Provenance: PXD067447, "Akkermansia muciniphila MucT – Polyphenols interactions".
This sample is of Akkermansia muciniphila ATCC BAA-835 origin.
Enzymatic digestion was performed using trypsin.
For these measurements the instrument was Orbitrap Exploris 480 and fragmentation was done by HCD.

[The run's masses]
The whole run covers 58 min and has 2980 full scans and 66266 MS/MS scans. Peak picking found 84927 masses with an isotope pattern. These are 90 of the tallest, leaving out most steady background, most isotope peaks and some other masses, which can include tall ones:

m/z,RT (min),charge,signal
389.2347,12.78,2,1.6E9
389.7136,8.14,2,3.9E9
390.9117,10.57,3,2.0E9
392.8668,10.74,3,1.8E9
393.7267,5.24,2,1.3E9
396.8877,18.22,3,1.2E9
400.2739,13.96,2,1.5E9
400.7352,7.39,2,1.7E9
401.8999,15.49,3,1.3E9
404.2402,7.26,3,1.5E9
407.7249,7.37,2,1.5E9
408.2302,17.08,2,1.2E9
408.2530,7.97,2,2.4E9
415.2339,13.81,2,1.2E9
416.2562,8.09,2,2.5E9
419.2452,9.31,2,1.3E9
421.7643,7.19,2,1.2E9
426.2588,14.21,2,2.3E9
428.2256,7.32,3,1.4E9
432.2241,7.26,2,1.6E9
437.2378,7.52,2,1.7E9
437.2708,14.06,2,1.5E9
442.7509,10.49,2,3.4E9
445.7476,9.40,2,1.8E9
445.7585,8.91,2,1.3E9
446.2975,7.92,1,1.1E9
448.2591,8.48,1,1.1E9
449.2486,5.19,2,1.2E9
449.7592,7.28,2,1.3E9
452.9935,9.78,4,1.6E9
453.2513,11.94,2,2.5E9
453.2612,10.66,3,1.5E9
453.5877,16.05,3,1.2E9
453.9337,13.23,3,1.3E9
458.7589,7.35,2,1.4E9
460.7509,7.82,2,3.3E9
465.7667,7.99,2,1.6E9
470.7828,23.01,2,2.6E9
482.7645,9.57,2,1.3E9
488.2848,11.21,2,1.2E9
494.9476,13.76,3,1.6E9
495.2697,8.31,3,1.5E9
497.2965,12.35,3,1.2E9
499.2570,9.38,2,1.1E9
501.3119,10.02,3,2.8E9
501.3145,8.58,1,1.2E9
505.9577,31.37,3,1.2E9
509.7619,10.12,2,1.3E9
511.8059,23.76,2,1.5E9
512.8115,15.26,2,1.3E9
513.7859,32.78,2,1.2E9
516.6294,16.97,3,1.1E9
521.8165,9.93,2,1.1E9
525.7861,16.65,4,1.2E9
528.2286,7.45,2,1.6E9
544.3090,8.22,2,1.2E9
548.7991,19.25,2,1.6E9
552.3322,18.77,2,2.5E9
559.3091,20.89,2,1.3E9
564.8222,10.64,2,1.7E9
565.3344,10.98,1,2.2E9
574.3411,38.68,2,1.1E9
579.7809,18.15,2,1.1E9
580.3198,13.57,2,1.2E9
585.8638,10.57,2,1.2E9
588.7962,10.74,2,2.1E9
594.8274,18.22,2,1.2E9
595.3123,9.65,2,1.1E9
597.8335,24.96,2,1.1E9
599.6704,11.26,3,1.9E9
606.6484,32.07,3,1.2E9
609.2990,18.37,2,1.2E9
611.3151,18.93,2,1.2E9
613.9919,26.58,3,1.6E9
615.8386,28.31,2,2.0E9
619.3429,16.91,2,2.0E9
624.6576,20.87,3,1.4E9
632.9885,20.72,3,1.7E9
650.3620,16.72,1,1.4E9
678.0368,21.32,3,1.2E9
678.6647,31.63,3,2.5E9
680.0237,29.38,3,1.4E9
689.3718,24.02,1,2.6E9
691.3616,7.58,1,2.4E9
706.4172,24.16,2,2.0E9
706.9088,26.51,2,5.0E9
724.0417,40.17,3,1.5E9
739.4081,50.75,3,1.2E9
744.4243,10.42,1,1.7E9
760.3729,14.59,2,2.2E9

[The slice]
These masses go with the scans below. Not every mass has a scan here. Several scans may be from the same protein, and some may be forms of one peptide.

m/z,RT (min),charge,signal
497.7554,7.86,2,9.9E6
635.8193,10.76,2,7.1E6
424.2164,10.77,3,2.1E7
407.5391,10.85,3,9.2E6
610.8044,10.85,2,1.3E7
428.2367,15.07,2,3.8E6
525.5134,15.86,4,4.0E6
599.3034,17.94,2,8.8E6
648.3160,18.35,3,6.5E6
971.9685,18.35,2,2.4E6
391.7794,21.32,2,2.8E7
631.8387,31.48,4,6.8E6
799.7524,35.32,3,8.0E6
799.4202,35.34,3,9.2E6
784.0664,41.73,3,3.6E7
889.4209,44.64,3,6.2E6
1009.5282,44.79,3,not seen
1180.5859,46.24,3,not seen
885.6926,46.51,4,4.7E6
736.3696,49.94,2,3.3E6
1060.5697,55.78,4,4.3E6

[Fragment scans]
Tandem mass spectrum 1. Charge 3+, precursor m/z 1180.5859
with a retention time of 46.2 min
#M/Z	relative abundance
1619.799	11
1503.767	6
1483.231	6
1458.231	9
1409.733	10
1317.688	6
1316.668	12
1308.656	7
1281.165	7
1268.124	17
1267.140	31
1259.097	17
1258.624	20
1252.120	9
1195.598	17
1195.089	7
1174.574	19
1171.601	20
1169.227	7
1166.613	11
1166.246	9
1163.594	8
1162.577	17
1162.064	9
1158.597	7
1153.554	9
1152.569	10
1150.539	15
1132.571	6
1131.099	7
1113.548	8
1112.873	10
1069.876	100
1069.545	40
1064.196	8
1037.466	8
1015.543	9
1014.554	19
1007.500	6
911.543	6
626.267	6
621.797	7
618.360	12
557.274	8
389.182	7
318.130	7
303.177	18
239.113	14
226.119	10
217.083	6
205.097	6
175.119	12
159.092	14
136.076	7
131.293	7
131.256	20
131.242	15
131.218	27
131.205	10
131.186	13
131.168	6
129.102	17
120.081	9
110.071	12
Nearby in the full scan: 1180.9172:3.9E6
Assignments:
175.119 y1+ +R
303.177 y2+ +Q
1113.548 y8+
557.274 y8++
621.797 y9++ +E
1162.064 y19++
1267.140 y21++ +PI
1316.668 y22++ +V
1069.545 y27+++
205.097 b2+ +GF
1153.554 y19-NH3++
1258.624 y21-NH3++
1174.574 precursor-H2O+++
389.182 int. PQY
120.081 imm. F
136.076 imm. Y
159.092 imm. W
1069.876 y27+++ M+1
Plausible peptides:
#1 GFEPQYSVVPIPGTSPARWVEEFYRQSEQR (strong, 90%)
From: Disulfide bond chaperones of the HSP33 family-like protein (Amuc_1025, B2UQW6)

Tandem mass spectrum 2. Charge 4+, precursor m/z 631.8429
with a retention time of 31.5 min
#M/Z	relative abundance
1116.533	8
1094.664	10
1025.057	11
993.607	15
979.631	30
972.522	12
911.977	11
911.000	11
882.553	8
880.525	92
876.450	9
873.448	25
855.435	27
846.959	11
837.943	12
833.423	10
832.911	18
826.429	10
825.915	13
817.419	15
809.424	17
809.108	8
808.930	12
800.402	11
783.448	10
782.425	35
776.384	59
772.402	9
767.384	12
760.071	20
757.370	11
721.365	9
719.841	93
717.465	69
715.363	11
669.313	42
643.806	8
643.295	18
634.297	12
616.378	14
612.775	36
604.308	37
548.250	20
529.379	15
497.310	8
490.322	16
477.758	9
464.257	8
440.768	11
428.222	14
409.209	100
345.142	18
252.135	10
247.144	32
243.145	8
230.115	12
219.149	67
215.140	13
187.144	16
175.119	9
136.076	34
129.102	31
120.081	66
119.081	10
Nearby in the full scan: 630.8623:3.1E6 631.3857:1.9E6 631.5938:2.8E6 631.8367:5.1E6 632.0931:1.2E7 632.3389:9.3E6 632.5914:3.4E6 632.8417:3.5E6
Assignments:
529.379 y4+
717.465 y6+ +ST
880.525 y7+ +Y
440.768 y7++
993.607 y8+ +L
497.310 y8++
1094.664 y9+ +T
782.425 y13++
846.959 y14++ +E
911.000 y15++ +K
1025.057 y17++ +DI
760.071 y19+++ +TQ
809.108 y20+++ +F
247.144 b2+ +VF
129.102 y1-H2O+
837.943 y14-H2O++
757.370 b13-H2O++
219.149 a2+
345.142 int. TQD
120.081 imm. F
136.076 imm. Y
Plausible peptides:
#1 VFTQDIKEPEENTLYSTLLRK (strong, 90%)
From: Disulfide bond chaperones of the HSP33 family-like protein (Amuc_1025, B2UQW6)

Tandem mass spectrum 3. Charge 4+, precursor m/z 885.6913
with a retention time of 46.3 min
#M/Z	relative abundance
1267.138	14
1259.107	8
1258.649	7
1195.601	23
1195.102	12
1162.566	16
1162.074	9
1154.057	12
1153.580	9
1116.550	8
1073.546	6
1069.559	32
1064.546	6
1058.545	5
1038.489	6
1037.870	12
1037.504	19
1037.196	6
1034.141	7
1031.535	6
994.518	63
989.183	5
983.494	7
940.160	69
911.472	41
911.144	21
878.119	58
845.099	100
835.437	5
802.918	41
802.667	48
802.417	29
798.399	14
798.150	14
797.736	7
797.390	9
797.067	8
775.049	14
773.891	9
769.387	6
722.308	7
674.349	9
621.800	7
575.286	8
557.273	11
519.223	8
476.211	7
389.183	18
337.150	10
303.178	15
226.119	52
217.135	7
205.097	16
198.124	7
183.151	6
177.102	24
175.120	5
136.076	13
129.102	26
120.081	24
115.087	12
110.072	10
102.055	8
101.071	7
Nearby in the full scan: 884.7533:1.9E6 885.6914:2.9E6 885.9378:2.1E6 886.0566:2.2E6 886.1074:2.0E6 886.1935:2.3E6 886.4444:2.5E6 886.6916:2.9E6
Same neutral mass as scan 1, in a different charge state and at about the same time. Shared peaks include scan 1's b2+, y1+, y2+, y8++, y9++, y19++, y21++ and y27+++.
Assignments:
175.120 y1+ +R
303.178 y2+ +Q
557.273 y8++
621.800 y9++ +E
1162.074 y19++
775.049 y19+++
1267.138 y21++ +PI
845.099 y21+++
878.119 y22+++ +V
911.144 y23+++ +V
940.160 y24+++ +S
994.518 y25+++ +Y
1037.196 y26+++ +Q
1069.559 y27+++ +P
802.417 y27++++
205.097 b2+ +GF
722.308 b6+
177.102 a2+
198.124 int. PQ-CO
226.119 int. PQ
389.183 int. PQY
575.286 int. PQYSV
101.071 imm. Q
102.055 imm. E
120.081 imm. F
136.076 imm. Y
802.667 y27++++ M+1
802.918 y27++++ M+2
911.472 y23+++ M+1
1162.566 y19++ M+1
Plausible peptides:
#1 GFEPQYSVVPIPGTSPARWVEEFYRQSEQR (strong, 90%)
From: Disulfide bond chaperones of the HSP33 family-like protein (Amuc_1025, B2UQW6)

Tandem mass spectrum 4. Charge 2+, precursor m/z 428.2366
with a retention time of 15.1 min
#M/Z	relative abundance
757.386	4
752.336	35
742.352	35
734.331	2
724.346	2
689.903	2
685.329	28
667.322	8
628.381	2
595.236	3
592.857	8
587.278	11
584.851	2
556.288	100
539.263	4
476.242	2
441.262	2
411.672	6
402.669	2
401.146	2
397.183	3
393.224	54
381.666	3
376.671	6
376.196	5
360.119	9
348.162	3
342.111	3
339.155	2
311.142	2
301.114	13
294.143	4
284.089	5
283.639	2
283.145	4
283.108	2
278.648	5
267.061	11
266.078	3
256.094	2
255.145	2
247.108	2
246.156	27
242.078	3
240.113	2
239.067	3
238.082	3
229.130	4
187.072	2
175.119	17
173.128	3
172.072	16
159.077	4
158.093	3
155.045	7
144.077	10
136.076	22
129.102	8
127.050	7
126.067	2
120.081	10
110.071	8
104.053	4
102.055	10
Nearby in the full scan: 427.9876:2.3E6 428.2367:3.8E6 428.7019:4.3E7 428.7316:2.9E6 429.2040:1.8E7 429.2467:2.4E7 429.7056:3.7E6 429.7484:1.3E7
Assignments: -
Plausible peptides: unknown
Some peaks fit a peptide that may have been co-isolated: NGEYFAR [z=2] - b2+ 172.072, y1+ 175.119, y2+ 246.156, b3+ 301.114, y3+ 393.224, y4+ 556.288, y5+ 685.329, y6+ 742.352

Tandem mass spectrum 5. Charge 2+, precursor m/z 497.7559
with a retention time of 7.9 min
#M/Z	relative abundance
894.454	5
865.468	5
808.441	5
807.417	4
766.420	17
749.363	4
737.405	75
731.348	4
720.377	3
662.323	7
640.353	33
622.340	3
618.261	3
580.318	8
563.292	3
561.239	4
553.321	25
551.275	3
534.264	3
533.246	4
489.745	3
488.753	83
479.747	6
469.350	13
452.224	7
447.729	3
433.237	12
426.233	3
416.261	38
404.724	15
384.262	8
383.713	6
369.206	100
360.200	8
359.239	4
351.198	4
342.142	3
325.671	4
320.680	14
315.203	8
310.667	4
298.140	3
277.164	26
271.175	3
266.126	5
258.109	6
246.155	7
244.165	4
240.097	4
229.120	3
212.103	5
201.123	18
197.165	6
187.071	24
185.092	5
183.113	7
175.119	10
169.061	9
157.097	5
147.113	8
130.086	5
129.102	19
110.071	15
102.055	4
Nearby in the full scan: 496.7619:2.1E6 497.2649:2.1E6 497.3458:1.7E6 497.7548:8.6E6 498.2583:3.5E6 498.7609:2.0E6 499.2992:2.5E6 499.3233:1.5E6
Assignments:
175.119 y1+ +R
246.155 y2+ +A
359.239 y3+ +I
416.261 y4+ +G
553.321 y5+ +H
277.164 y5++
640.353 y6+ +S
320.680 y6++
737.405 y7+ +P
369.206 y7++
808.441 y8+ +A
404.724 y8++
865.468 y9+ +G
433.237 y9++
187.071 b2+ +EG
258.109 b3+ +A
749.363 b8+
622.340 y6-H2O+
720.377 y7-NH3+
360.200 y7-H2O++
169.061 b2-H2O+
240.097 b3-H2O+
561.239 b6-H2O+
618.261 b7-H2O+
731.348 b8-H2O+
102.055 a1+
488.753 precursor-H2O++
157.097 int. PS-CO
185.092 int. PS
563.292 int. PSHGIA
110.071 imm. H
Plausible peptides:
#1 EGAPSHGIAR (very strong, 99%)
From: Putative glucose-6-phosphate 1-epimerase (Amuc_1261, B2URK1)

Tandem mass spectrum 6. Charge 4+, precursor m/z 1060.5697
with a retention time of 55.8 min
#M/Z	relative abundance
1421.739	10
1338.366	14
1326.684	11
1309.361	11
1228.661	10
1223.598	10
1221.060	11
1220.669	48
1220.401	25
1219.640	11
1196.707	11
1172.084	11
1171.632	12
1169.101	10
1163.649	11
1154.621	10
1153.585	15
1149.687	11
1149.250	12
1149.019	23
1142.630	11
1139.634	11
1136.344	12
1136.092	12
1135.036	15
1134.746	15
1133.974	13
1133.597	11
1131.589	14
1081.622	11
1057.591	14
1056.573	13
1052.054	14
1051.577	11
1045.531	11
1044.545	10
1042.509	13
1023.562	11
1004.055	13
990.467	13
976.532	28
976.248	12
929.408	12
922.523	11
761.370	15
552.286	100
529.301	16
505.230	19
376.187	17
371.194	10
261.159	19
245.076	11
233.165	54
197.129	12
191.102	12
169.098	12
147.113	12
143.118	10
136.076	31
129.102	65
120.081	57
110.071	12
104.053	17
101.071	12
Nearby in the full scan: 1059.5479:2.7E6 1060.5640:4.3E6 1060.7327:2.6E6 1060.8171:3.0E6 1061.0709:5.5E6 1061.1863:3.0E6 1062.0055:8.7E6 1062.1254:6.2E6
Assignments: -
Plausible peptides: no reliable match

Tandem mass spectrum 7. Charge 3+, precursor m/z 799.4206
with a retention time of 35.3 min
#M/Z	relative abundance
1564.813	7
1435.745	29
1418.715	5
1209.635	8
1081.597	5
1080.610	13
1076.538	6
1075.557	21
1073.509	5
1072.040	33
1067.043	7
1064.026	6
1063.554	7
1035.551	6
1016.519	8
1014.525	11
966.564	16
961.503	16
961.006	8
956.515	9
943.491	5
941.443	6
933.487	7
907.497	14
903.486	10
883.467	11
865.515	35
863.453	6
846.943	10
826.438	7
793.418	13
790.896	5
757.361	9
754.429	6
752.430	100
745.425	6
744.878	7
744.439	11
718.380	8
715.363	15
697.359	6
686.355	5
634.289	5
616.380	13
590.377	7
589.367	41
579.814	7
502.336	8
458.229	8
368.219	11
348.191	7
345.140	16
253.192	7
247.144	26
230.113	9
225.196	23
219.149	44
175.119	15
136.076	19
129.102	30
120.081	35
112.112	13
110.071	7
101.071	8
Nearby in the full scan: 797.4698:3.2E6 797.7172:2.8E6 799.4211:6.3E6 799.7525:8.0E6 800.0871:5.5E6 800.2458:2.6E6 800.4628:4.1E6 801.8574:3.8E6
Against scan 2, the neutral mass is about 128.10 Da lighter. Recurring here: scan 2's b2+. Moved by the same mass, divided by the ion's charge: scan 2's y6+ to 589.367 (y5+ here), y7+ to 752.430 (y6+ here), y8+ to 865.515 (y7+ here), y9+ to 966.564 (y8+ here), y13++ to 718.380 (y12++ here).
Assignments:
175.119 y1+ +R
502.336 y4+ +TLL
589.367 y5+ +S
752.430 y6+ +Y
865.515 y7+ +L
966.564 y8+ +T
1080.610 y9+ +N
1209.635 y10+ +E
1435.745 y12+ +PE
718.380 y12++
846.943 y14++ +KE
903.486 y15++ +I
961.006 y16++ +D
1075.557 y18++ +TQ
247.144 b2+ +VF
348.191 b3+ +T
961.503 b8+
1418.715 y12-NH3+
1016.519 y17-NH3++
1067.043 y18-NH3++
686.355 b6-H2O+
943.491 b8-H2O+
757.361 b13-H2O++
219.149 a2+
793.418 precursor-H2O+++
230.113 int. TQ
345.140 int. TQD
458.229 int. TQDI
101.071 imm. Q
120.081 imm. F
136.076 imm. Y
Plausible peptides:
#1 VFTQDIKEPEENTLYSTLLR (very strong, 99%)
From: Disulfide bond chaperones of the HSP33 family-like protein (Amuc_1025, B2UQW6)

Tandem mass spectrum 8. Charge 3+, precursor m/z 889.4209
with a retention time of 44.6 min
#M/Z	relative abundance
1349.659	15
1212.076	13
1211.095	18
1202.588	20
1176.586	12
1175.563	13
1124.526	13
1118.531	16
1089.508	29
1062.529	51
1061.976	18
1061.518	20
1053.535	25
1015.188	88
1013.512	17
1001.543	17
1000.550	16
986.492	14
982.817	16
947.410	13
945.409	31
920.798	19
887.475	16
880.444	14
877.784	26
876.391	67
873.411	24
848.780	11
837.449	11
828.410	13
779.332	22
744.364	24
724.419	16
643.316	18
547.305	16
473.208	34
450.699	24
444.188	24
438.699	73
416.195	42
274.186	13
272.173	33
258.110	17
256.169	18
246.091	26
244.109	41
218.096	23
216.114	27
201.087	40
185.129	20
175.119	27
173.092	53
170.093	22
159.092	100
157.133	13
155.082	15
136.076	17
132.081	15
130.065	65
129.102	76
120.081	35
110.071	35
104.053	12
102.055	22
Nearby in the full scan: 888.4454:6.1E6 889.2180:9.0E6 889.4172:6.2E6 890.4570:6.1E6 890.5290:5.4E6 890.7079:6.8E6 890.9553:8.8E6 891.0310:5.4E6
Assignments:
175.119 y1+ +R
272.173 y2+ +P
643.316 y6+
744.364 y7+ +T
873.411 y8+ +E
986.492 y9+ +I
1089.508 y10+ +C
1202.588 y11+ +L
1349.659 y12+ +F
1061.518 y19++
1175.563 y21++ +DL
1211.095 y22++ +A
246.091 b2+ +NM
880.444 y15-H2O++
1124.526 b21-H2O++
218.096 a2+
258.110 int. GAE
102.055 imm. E
104.053 imm. M
120.081 imm. F
159.092 imm. W
Plausible peptides:
#1 NMADLGAESWNKFLCIETGNAEPR (very strong, 99%)
From: Putative glucose-6-phosphate 1-epimerase (Amuc_1261, B2URK1)

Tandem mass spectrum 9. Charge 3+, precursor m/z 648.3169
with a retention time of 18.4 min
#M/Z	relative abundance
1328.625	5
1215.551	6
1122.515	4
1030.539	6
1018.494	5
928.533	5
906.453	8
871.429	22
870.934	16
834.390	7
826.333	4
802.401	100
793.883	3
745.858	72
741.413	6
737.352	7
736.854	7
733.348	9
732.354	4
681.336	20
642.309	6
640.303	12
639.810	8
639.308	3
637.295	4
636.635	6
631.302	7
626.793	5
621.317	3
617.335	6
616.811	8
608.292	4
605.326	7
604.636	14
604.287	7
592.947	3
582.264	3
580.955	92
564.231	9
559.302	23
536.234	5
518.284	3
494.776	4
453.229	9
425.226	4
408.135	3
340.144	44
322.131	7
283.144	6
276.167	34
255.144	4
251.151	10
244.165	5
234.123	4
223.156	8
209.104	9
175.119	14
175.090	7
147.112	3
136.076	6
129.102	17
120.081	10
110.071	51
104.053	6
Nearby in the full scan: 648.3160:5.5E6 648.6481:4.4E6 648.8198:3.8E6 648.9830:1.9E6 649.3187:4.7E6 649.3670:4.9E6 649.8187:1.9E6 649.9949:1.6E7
Assignments:
175.119 y1+ +R
276.167 y2+ +T
494.776 y8++
559.302 y9++ +E
616.811 y10++ +D
681.336 y11++ +E
745.858 y12++ +E
802.401 y13++ +L
870.934 y14++ +H
580.955 y14+++
906.453 y15++ +A
604.636 y15+++
340.144 b3+ +MAH
453.229 b4+ +L
582.264 b5+ +E
826.333 b7+ +ED
834.390 b14++
736.854 y12-H2O++
737.352 y12-NH3++
793.883 y13-NH3++
322.131 b3-H2O+
175.090 a2+
642.309 precursor-H2O+++
209.104 int. AH
223.156 int. HL-CO
251.151 int. HL
104.053 imm. M
110.071 imm. H
871.429 y14++ M+1
Plausible peptides:
#1 MAHLEEDENTRVLETR (very strong, 99%)
From: Disulfide bond chaperones of the HSP33 family-like protein (Amuc_1025, B2UQW6)

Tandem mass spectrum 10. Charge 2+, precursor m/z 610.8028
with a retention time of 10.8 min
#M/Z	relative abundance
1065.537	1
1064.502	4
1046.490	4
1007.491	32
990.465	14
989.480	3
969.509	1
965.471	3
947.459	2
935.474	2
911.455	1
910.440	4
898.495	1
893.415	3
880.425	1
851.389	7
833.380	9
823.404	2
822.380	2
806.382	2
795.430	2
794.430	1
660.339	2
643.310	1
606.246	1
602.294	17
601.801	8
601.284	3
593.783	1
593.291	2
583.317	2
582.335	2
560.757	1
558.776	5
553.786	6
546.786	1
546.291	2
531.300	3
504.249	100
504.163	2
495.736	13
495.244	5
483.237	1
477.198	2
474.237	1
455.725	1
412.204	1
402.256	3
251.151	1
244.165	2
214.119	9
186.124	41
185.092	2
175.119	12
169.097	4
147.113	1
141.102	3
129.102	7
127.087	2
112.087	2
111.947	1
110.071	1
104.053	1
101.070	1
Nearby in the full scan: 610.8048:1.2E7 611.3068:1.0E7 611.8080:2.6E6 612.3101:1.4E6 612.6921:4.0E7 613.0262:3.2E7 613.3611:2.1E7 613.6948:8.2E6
Assignments:
175.119 y1+ +R
402.256 y3+ +AR
531.300 y4+ +E
660.339 y5+ +E
823.404 y6+ +Y
412.204 y6++
910.440 y7+ +S
455.725 y7++
1007.491 y8+ +P
504.249 y8++
553.786 y9++ +V
214.119 b2+ +NV
1046.490 b9+
643.310 y5-NH3+
806.382 y6-NH3+
893.415 y7-NH3+
989.480 y8-H2O+
990.465 y8-NH3+
495.244 y8-H2O++
495.736 y8-NH3++
186.124 a2+
601.801 precursor-H2O++
602.294 precursor-NH3++
185.092 int. PS
477.198 int. PSYE
112.087 imm. R-NH3
Plausible peptides:
#1 NVPSYEEARR (very strong, 99%)
From: Uncharacterized protein (Amuc_1071, B2UR12)

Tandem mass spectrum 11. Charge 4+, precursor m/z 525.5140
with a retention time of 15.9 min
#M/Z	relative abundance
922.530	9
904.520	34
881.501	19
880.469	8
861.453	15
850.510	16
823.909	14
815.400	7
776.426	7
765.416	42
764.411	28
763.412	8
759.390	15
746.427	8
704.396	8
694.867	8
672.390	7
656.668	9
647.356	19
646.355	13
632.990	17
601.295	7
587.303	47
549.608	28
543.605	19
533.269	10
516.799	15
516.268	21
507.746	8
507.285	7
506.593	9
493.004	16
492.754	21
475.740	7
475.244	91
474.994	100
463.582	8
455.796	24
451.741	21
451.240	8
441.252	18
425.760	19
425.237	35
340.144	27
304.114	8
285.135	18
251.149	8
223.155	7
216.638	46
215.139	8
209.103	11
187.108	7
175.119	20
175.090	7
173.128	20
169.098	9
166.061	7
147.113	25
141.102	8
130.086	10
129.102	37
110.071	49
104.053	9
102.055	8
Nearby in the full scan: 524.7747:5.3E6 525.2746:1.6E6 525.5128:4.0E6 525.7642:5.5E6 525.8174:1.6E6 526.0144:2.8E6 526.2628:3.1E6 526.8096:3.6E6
Compared with scan 9, the neutral mass is about 156.10 Da heavier. The peaks in common include that scan's b3+ and y1+. Shifted by that mass, divided by the ion's charge: scan 9's y10++ to 694.867 (y11++ here), y11++ to 759.390 (y12++ here), y12++ to 823.909 (y13++ here), y14+++ to 632.990 (y15+++ here), y15+++ to 656.668 (y16+++ here).
Assignments:
175.119 y1+ +R
216.638 y3++ +TR
425.237 y10+++
694.867 y11++ +D
463.582 y11+++
759.390 y12++ +E
506.593 y12+++
823.909 y13++ +E
549.608 y13+++
587.303 y14+++ +L
632.990 y15+++ +H
474.994 y15++++
656.668 y16+++ +A
492.754 y16++++
340.144 b3+ +MAH
815.400 y13-NH3++
175.090 a2+
102.055 imm. E
104.053 imm. M
110.071 imm. H
475.244 y15++++ M+1
493.004 y16++++ M+1
Plausible peptides:
#1 MAHLEEDENTRVLETRR (very strong, 99%)
From: Disulfide bond chaperones of the HSP33 family-like protein (Amuc_1025, B2UQW6)

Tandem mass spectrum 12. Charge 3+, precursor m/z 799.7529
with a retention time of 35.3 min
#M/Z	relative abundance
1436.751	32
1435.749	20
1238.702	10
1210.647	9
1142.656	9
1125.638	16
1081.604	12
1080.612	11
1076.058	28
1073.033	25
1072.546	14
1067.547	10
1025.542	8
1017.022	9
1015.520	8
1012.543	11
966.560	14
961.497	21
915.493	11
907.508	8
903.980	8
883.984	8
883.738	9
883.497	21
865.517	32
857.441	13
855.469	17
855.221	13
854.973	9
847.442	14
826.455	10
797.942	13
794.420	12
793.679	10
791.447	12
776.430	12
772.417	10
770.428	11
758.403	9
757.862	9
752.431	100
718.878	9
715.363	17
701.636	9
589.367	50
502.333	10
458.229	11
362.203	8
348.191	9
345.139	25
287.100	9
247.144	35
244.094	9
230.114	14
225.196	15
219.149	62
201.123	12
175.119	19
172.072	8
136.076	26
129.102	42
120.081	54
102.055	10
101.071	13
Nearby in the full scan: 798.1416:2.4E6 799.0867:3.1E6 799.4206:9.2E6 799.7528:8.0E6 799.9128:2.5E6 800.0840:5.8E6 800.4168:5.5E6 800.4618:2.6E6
Relative to scan 7, this peptide measures about 1.00 Da heavier. Shared peaks include scan 7's b3+, b8+, y1+, y4+, y5+, y6+, y7+ and y8+. Shifted by that mass, divided by the ion's charge: that scan's y9+ to 1081.604, y10+ to 1210.647, y12+ to 1436.751, y12++ to 718.878, y14++ to 847.442.
Assignments:
175.119 y1+ +R
502.333 y4+ +TLL
589.367 y5+ +S
752.431 y6+ +Y
865.517 y7+ +L
966.560 y8+ +T
1081.604 y9+ +N[Deamidated]
1210.647 y10+ +E
1436.751 y12+ +PE
718.878 y12++
847.442 y14++ +KE
903.980 y15++ +I
1076.058 y18++ +TQD
247.144 b2+ +VF
348.191 b3+ +T
961.497 b8+
1017.022 y17-NH3++
1067.547 y18-NH3++
757.862 b13-H2O++
219.149 a2+
230.114 int. TQ
244.094 int. QD
345.139 int. TQD
458.229 int. TQDI
101.071 imm. Q
102.055 imm. E
120.081 imm. F
136.076 imm. Y
Plausible peptides:
#1 VFTQDIKEPEEN[Deamidated]TLYSTLLR (strong, 85%)
From: Disulfide bond chaperones of the HSP33 family-like protein (Amuc_1025, B2UQW6)

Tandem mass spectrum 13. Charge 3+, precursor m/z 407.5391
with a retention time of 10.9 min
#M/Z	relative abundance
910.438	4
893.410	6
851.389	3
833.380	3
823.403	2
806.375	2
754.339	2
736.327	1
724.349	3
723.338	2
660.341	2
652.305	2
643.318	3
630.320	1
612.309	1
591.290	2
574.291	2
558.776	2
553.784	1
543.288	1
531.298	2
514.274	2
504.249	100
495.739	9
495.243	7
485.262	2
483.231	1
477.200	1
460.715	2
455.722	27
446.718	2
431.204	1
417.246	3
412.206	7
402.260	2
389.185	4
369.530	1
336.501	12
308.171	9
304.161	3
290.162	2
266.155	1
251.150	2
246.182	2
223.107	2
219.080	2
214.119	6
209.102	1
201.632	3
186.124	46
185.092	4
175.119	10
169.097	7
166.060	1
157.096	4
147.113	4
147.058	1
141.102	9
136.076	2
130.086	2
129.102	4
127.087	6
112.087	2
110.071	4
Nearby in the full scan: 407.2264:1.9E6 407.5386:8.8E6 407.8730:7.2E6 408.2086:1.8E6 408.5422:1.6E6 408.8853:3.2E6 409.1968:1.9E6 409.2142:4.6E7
Same neutral mass as scan 10, at another charge and at about the same time. The peaks in common include that scan's y4+, y5+, y6+, y6++, y7+, y7++, y8++ and y9++.
Assignments:
175.119 y1+ +R
402.260 y3+ +AR
201.632 y3++
531.298 y4+ +E
266.155 y4++
660.341 y5+ +E
823.403 y6+ +Y
412.206 y6++
910.438 y7+ +S
455.722 y7++
504.249 y8++ +P
336.501 y8+++
553.784 y9++ +V
214.119 b2+ +NV
514.274 y4-NH3+
643.318 y5-NH3+
806.375 y6-NH3+
893.410 y7-NH3+
446.718 y7-H2O++
495.243 y8-H2O++
495.739 y8-NH3++
186.124 a2+
157.096 int. PS-CO
185.092 int. PS
477.200 int. PSYE
112.087 imm. R-NH3
136.076 imm. Y
Plausible peptides:
#1 NVPSYEEARR (very strong, 99%)
From: Uncharacterized protein (Amuc_1071, B2UR12)

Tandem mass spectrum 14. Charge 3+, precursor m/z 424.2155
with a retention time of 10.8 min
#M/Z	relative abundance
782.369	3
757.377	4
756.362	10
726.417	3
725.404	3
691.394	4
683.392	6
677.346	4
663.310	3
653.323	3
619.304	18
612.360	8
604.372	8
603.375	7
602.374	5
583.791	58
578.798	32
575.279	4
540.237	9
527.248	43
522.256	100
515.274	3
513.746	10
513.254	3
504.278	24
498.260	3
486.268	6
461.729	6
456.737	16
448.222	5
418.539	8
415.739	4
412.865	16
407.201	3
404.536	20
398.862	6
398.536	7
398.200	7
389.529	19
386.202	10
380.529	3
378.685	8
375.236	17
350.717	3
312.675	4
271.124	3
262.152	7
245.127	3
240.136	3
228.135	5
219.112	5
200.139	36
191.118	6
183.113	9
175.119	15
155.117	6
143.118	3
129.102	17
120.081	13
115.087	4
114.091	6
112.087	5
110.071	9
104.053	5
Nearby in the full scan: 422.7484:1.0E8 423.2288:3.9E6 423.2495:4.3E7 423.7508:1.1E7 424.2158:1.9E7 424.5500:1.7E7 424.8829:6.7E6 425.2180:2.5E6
Assignments:
175.119 y1+ +R
262.152 y2+ +S
375.236 y3+ +L
504.278 y4+ +E
619.304 y5+ +D
756.362 y6+ +H
378.685 y6++
456.737 y7++ +R
522.256 y8++ +M
578.798 y9++ +L
386.202 y9+++
228.135 b2+ +NL
515.274 b4+ +MR
245.127 y2-NH3+
486.268 y4-H2O+
448.222 y7-NH3++
513.254 y8-H2O++
513.746 y8-NH3++
200.139 a2+
418.539 precursor-NH3+++
540.237 int. MRHD
104.053 imm. M
110.071 imm. H
112.087 imm. R-NH3
Plausible peptides:
#1 NLMRHDELSR (very strong, 99%)
From: Uncharacterized protein (Amuc_1071, B2UR12)

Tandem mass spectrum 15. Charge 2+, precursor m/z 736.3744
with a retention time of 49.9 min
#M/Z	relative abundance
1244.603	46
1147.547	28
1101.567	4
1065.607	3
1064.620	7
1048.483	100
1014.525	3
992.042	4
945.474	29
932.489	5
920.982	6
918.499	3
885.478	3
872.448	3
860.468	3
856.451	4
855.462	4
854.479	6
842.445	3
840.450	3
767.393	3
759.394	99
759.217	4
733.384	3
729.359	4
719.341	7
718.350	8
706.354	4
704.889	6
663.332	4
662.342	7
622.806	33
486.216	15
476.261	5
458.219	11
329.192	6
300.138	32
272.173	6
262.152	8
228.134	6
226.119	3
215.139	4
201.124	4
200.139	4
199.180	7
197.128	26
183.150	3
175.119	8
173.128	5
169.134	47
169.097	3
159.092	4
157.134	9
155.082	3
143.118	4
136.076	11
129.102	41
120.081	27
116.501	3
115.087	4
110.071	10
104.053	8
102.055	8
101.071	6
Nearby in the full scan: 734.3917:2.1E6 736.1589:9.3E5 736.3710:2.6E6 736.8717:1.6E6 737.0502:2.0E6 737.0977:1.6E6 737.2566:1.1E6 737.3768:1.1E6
Assignments:
175.119 y1+ +R
272.173 y2+ +P
329.192 y3+ +G
476.261 y4+ +F
662.342 y5+ +W
759.394 y6+ +P
945.474 y7+ +W
1048.483 y8+ +C
1147.547 y9+ +V
1244.603 y10+ +P
622.806 y10++
228.134 b3+ +GGI
200.139 a3+
155.082 int. GP
169.134 int. PV-CO
197.128 int. PV
300.138 int. PVC
486.216 int. PVCW
120.081 imm. F
159.092 imm. W
Plausible peptides:
#1 GGIPVCWPWFGPR (strong, 90%)
From: Putative glucose-6-phosphate 1-epimerase (Amuc_1261, B2URK1)

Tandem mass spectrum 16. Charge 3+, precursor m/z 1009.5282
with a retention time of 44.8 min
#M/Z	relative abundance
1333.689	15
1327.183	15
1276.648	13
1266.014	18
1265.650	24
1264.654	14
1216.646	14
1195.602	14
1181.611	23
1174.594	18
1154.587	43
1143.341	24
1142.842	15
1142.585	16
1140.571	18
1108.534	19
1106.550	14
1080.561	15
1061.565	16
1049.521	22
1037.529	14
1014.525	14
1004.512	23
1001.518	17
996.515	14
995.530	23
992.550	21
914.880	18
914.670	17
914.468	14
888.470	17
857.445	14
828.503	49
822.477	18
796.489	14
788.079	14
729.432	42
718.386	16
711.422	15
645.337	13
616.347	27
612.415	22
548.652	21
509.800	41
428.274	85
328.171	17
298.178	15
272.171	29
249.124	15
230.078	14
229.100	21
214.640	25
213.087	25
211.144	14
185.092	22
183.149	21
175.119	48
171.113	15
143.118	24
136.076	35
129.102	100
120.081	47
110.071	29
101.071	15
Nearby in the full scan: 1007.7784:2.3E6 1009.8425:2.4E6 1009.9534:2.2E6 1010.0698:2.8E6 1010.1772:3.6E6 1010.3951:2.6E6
Assignments: -
Plausible peptides: none found

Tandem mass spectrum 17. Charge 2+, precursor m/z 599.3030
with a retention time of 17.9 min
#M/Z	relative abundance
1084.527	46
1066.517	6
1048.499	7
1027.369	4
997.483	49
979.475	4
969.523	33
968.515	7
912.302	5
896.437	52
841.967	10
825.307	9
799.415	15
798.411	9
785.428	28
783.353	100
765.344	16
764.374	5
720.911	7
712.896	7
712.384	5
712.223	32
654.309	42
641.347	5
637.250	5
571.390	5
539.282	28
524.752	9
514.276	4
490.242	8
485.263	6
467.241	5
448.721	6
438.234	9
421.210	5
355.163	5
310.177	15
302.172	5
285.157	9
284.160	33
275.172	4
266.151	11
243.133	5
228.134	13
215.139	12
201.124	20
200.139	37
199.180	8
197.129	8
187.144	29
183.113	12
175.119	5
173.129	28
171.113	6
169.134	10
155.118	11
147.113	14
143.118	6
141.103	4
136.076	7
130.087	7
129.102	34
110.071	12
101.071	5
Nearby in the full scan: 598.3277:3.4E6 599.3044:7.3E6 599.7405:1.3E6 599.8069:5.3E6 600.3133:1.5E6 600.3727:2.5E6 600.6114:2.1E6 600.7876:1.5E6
Assignments:
147.113 y1+ +K
310.177 y2+ +Y
438.234 y3+ +Q
539.282 y4+ +T
654.309 y5+ +D
783.353 y6+ +E
896.437 y7+ +L
448.721 y7++
997.483 y8+ +T
201.124 b2+ +LS
302.172 b3+ +T
129.102 y1-H2O+
130.087 y1-NH3+
421.210 y3-NH3+
765.344 y6-H2O+
979.475 y8-H2O+
490.242 y8-H2O++
183.113 b2-H2O+
284.160 b3-H2O+
173.129 a2+
187.144 int. TL-CO
197.129 int. TL-H2O
215.139 int. TL
243.133 int. LE
101.071 imm. Q
136.076 imm. Y
Plausible peptides:
#1 LSTLEDTQYK (very strong, 99%)
From: Uncharacterized protein (Amuc_1071, B2UR12)
Likely also present: NIGISAHIDAGK [z=2] - b2+ 228.134, y3+ 275.172, b3+ 285.157, y8+ 798.411, y10+ 968.515

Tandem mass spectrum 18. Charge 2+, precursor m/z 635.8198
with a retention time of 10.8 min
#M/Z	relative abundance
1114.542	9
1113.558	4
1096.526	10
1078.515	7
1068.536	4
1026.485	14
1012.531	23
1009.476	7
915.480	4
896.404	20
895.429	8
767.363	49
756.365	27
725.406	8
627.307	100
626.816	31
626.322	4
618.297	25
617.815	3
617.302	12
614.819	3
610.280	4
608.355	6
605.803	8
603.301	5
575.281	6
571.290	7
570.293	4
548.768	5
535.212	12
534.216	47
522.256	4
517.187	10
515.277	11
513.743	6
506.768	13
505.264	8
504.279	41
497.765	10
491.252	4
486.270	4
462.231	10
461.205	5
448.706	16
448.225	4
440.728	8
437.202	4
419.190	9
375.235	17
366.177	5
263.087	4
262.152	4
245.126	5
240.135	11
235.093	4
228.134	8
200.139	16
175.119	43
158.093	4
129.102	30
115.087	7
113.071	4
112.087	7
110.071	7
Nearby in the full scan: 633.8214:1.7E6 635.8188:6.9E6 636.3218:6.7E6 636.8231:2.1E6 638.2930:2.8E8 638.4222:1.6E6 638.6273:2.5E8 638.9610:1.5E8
Same neutral mass as scan 14, in a different charge state and at about the same time. The peaks in common include scan 14's b2+, b4+, y1+, y2+, y3+, y4+, y6+ and y8++.
Assignments:
175.119 y1+ +R
262.152 y2+ +S
375.235 y3+ +L
504.279 y4+ +E
756.365 y6+ +HD
522.256 y8++ +MR
228.134 b2+ +NL
515.277 b4+ +MR
767.363 b6+ +HD
896.404 b7+ +E
448.706 b7++
1096.526 b9+ +LS
548.768 b9++
158.093 y1-NH3+
245.126 y2-NH3+
486.270 y4-H2O+
895.429 y7-NH3+
448.225 y7-NH3++
1026.485 y8-NH3+
513.743 y8-NH3++
1078.515 b9-H2O+
200.139 a2+
626.816 precursor-H2O++
627.307 precursor-NH3++
110.071 imm. H
112.087 imm. R-NH3
Plausible peptides:
#1 NLMRHDELSR (very strong, 99%)
From: Uncharacterized protein (Amuc_1071, B2UR12)

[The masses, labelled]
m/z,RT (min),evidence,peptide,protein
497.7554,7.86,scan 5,EGAPSHGIAR,Putative glucose-6-phosphate 1-epimerase (B2URK1)
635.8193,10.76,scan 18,NLMRHDELSR,Uncharacterized protein (B2UR12)
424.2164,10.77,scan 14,NLMRHDELSR,Uncharacterized protein (B2UR12)
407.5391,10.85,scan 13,NVPSYEEARR,Uncharacterized protein (B2UR12)
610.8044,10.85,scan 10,NVPSYEEARR,Uncharacterized protein (B2UR12)
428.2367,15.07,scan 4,unassigned,-
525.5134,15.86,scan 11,MAHLEEDENTRVLETRR,Disulfide bond chaperones of the HSP33 family-like protein (B2UQW6)
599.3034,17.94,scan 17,LSTLEDTQYK,Uncharacterized protein (B2UR12)
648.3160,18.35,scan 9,MAHLEEDENTRVLETR,Disulfide bond chaperones of the HSP33 family-like protein (B2UQW6)
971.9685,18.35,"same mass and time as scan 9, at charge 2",MAHLEEDENTRVLETR,Disulfide bond chaperones of the HSP33 family-like protein (B2UQW6)
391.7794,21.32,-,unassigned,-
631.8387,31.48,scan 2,VFTQDIKEPEENTLYSTLLRK,Disulfide bond chaperones of the HSP33 family-like protein (B2UQW6)
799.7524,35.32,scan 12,VFTQDIKEPEEN[Deamidated]TLYSTLLR,Disulfide bond chaperones of the HSP33 family-like protein (B2UQW6)
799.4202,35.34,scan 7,VFTQDIKEPEENTLYSTLLR,Disulfide bond chaperones of the HSP33 family-like protein (B2UQW6)
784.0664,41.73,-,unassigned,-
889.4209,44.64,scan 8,NMADLGAESWNKFLCIETGNAEPR,Putative glucose-6-phosphate 1-epimerase (B2URK1)
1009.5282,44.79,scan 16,unassigned,-
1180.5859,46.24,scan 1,GFEPQYSVVPIPGTSPARWVEEFYRQSEQR,Disulfide bond chaperones of the HSP33 family-like protein (B2UQW6)
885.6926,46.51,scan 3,GFEPQYSVVPIPGTSPARWVEEFYRQSEQR,Disulfide bond chaperones of the HSP33 family-like protein (B2UQW6)
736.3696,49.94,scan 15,GGIPVCWPWFGPR,Putative glucose-6-phosphate 1-epimerase (B2URK1)
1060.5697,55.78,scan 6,unassigned,-

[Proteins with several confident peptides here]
- Scans 1, 2, 3, 7, 9, 11 and 12: 5 peptides of Disulfide bond chaperones of the HSP33 family-like protein (Amuc_1025, B2UQW6). These scans cover residues 104-154 and 188-204 of its 257 residues.
- Scans 5, 8 and 15: 3 peptides of Putative glucose-6-phosphate 1-epimerase (Amuc_1261, B2URK1). These scans cover residues 60-82 and 233-256 of its 284 residues.
- Scans 10, 13, 14, 17 and 18: 3 peptides of Uncharacterized protein (Amuc_1071, B2UR12). These scans cover residues 147-156, 162-171 and 263-272 of its 327 residues.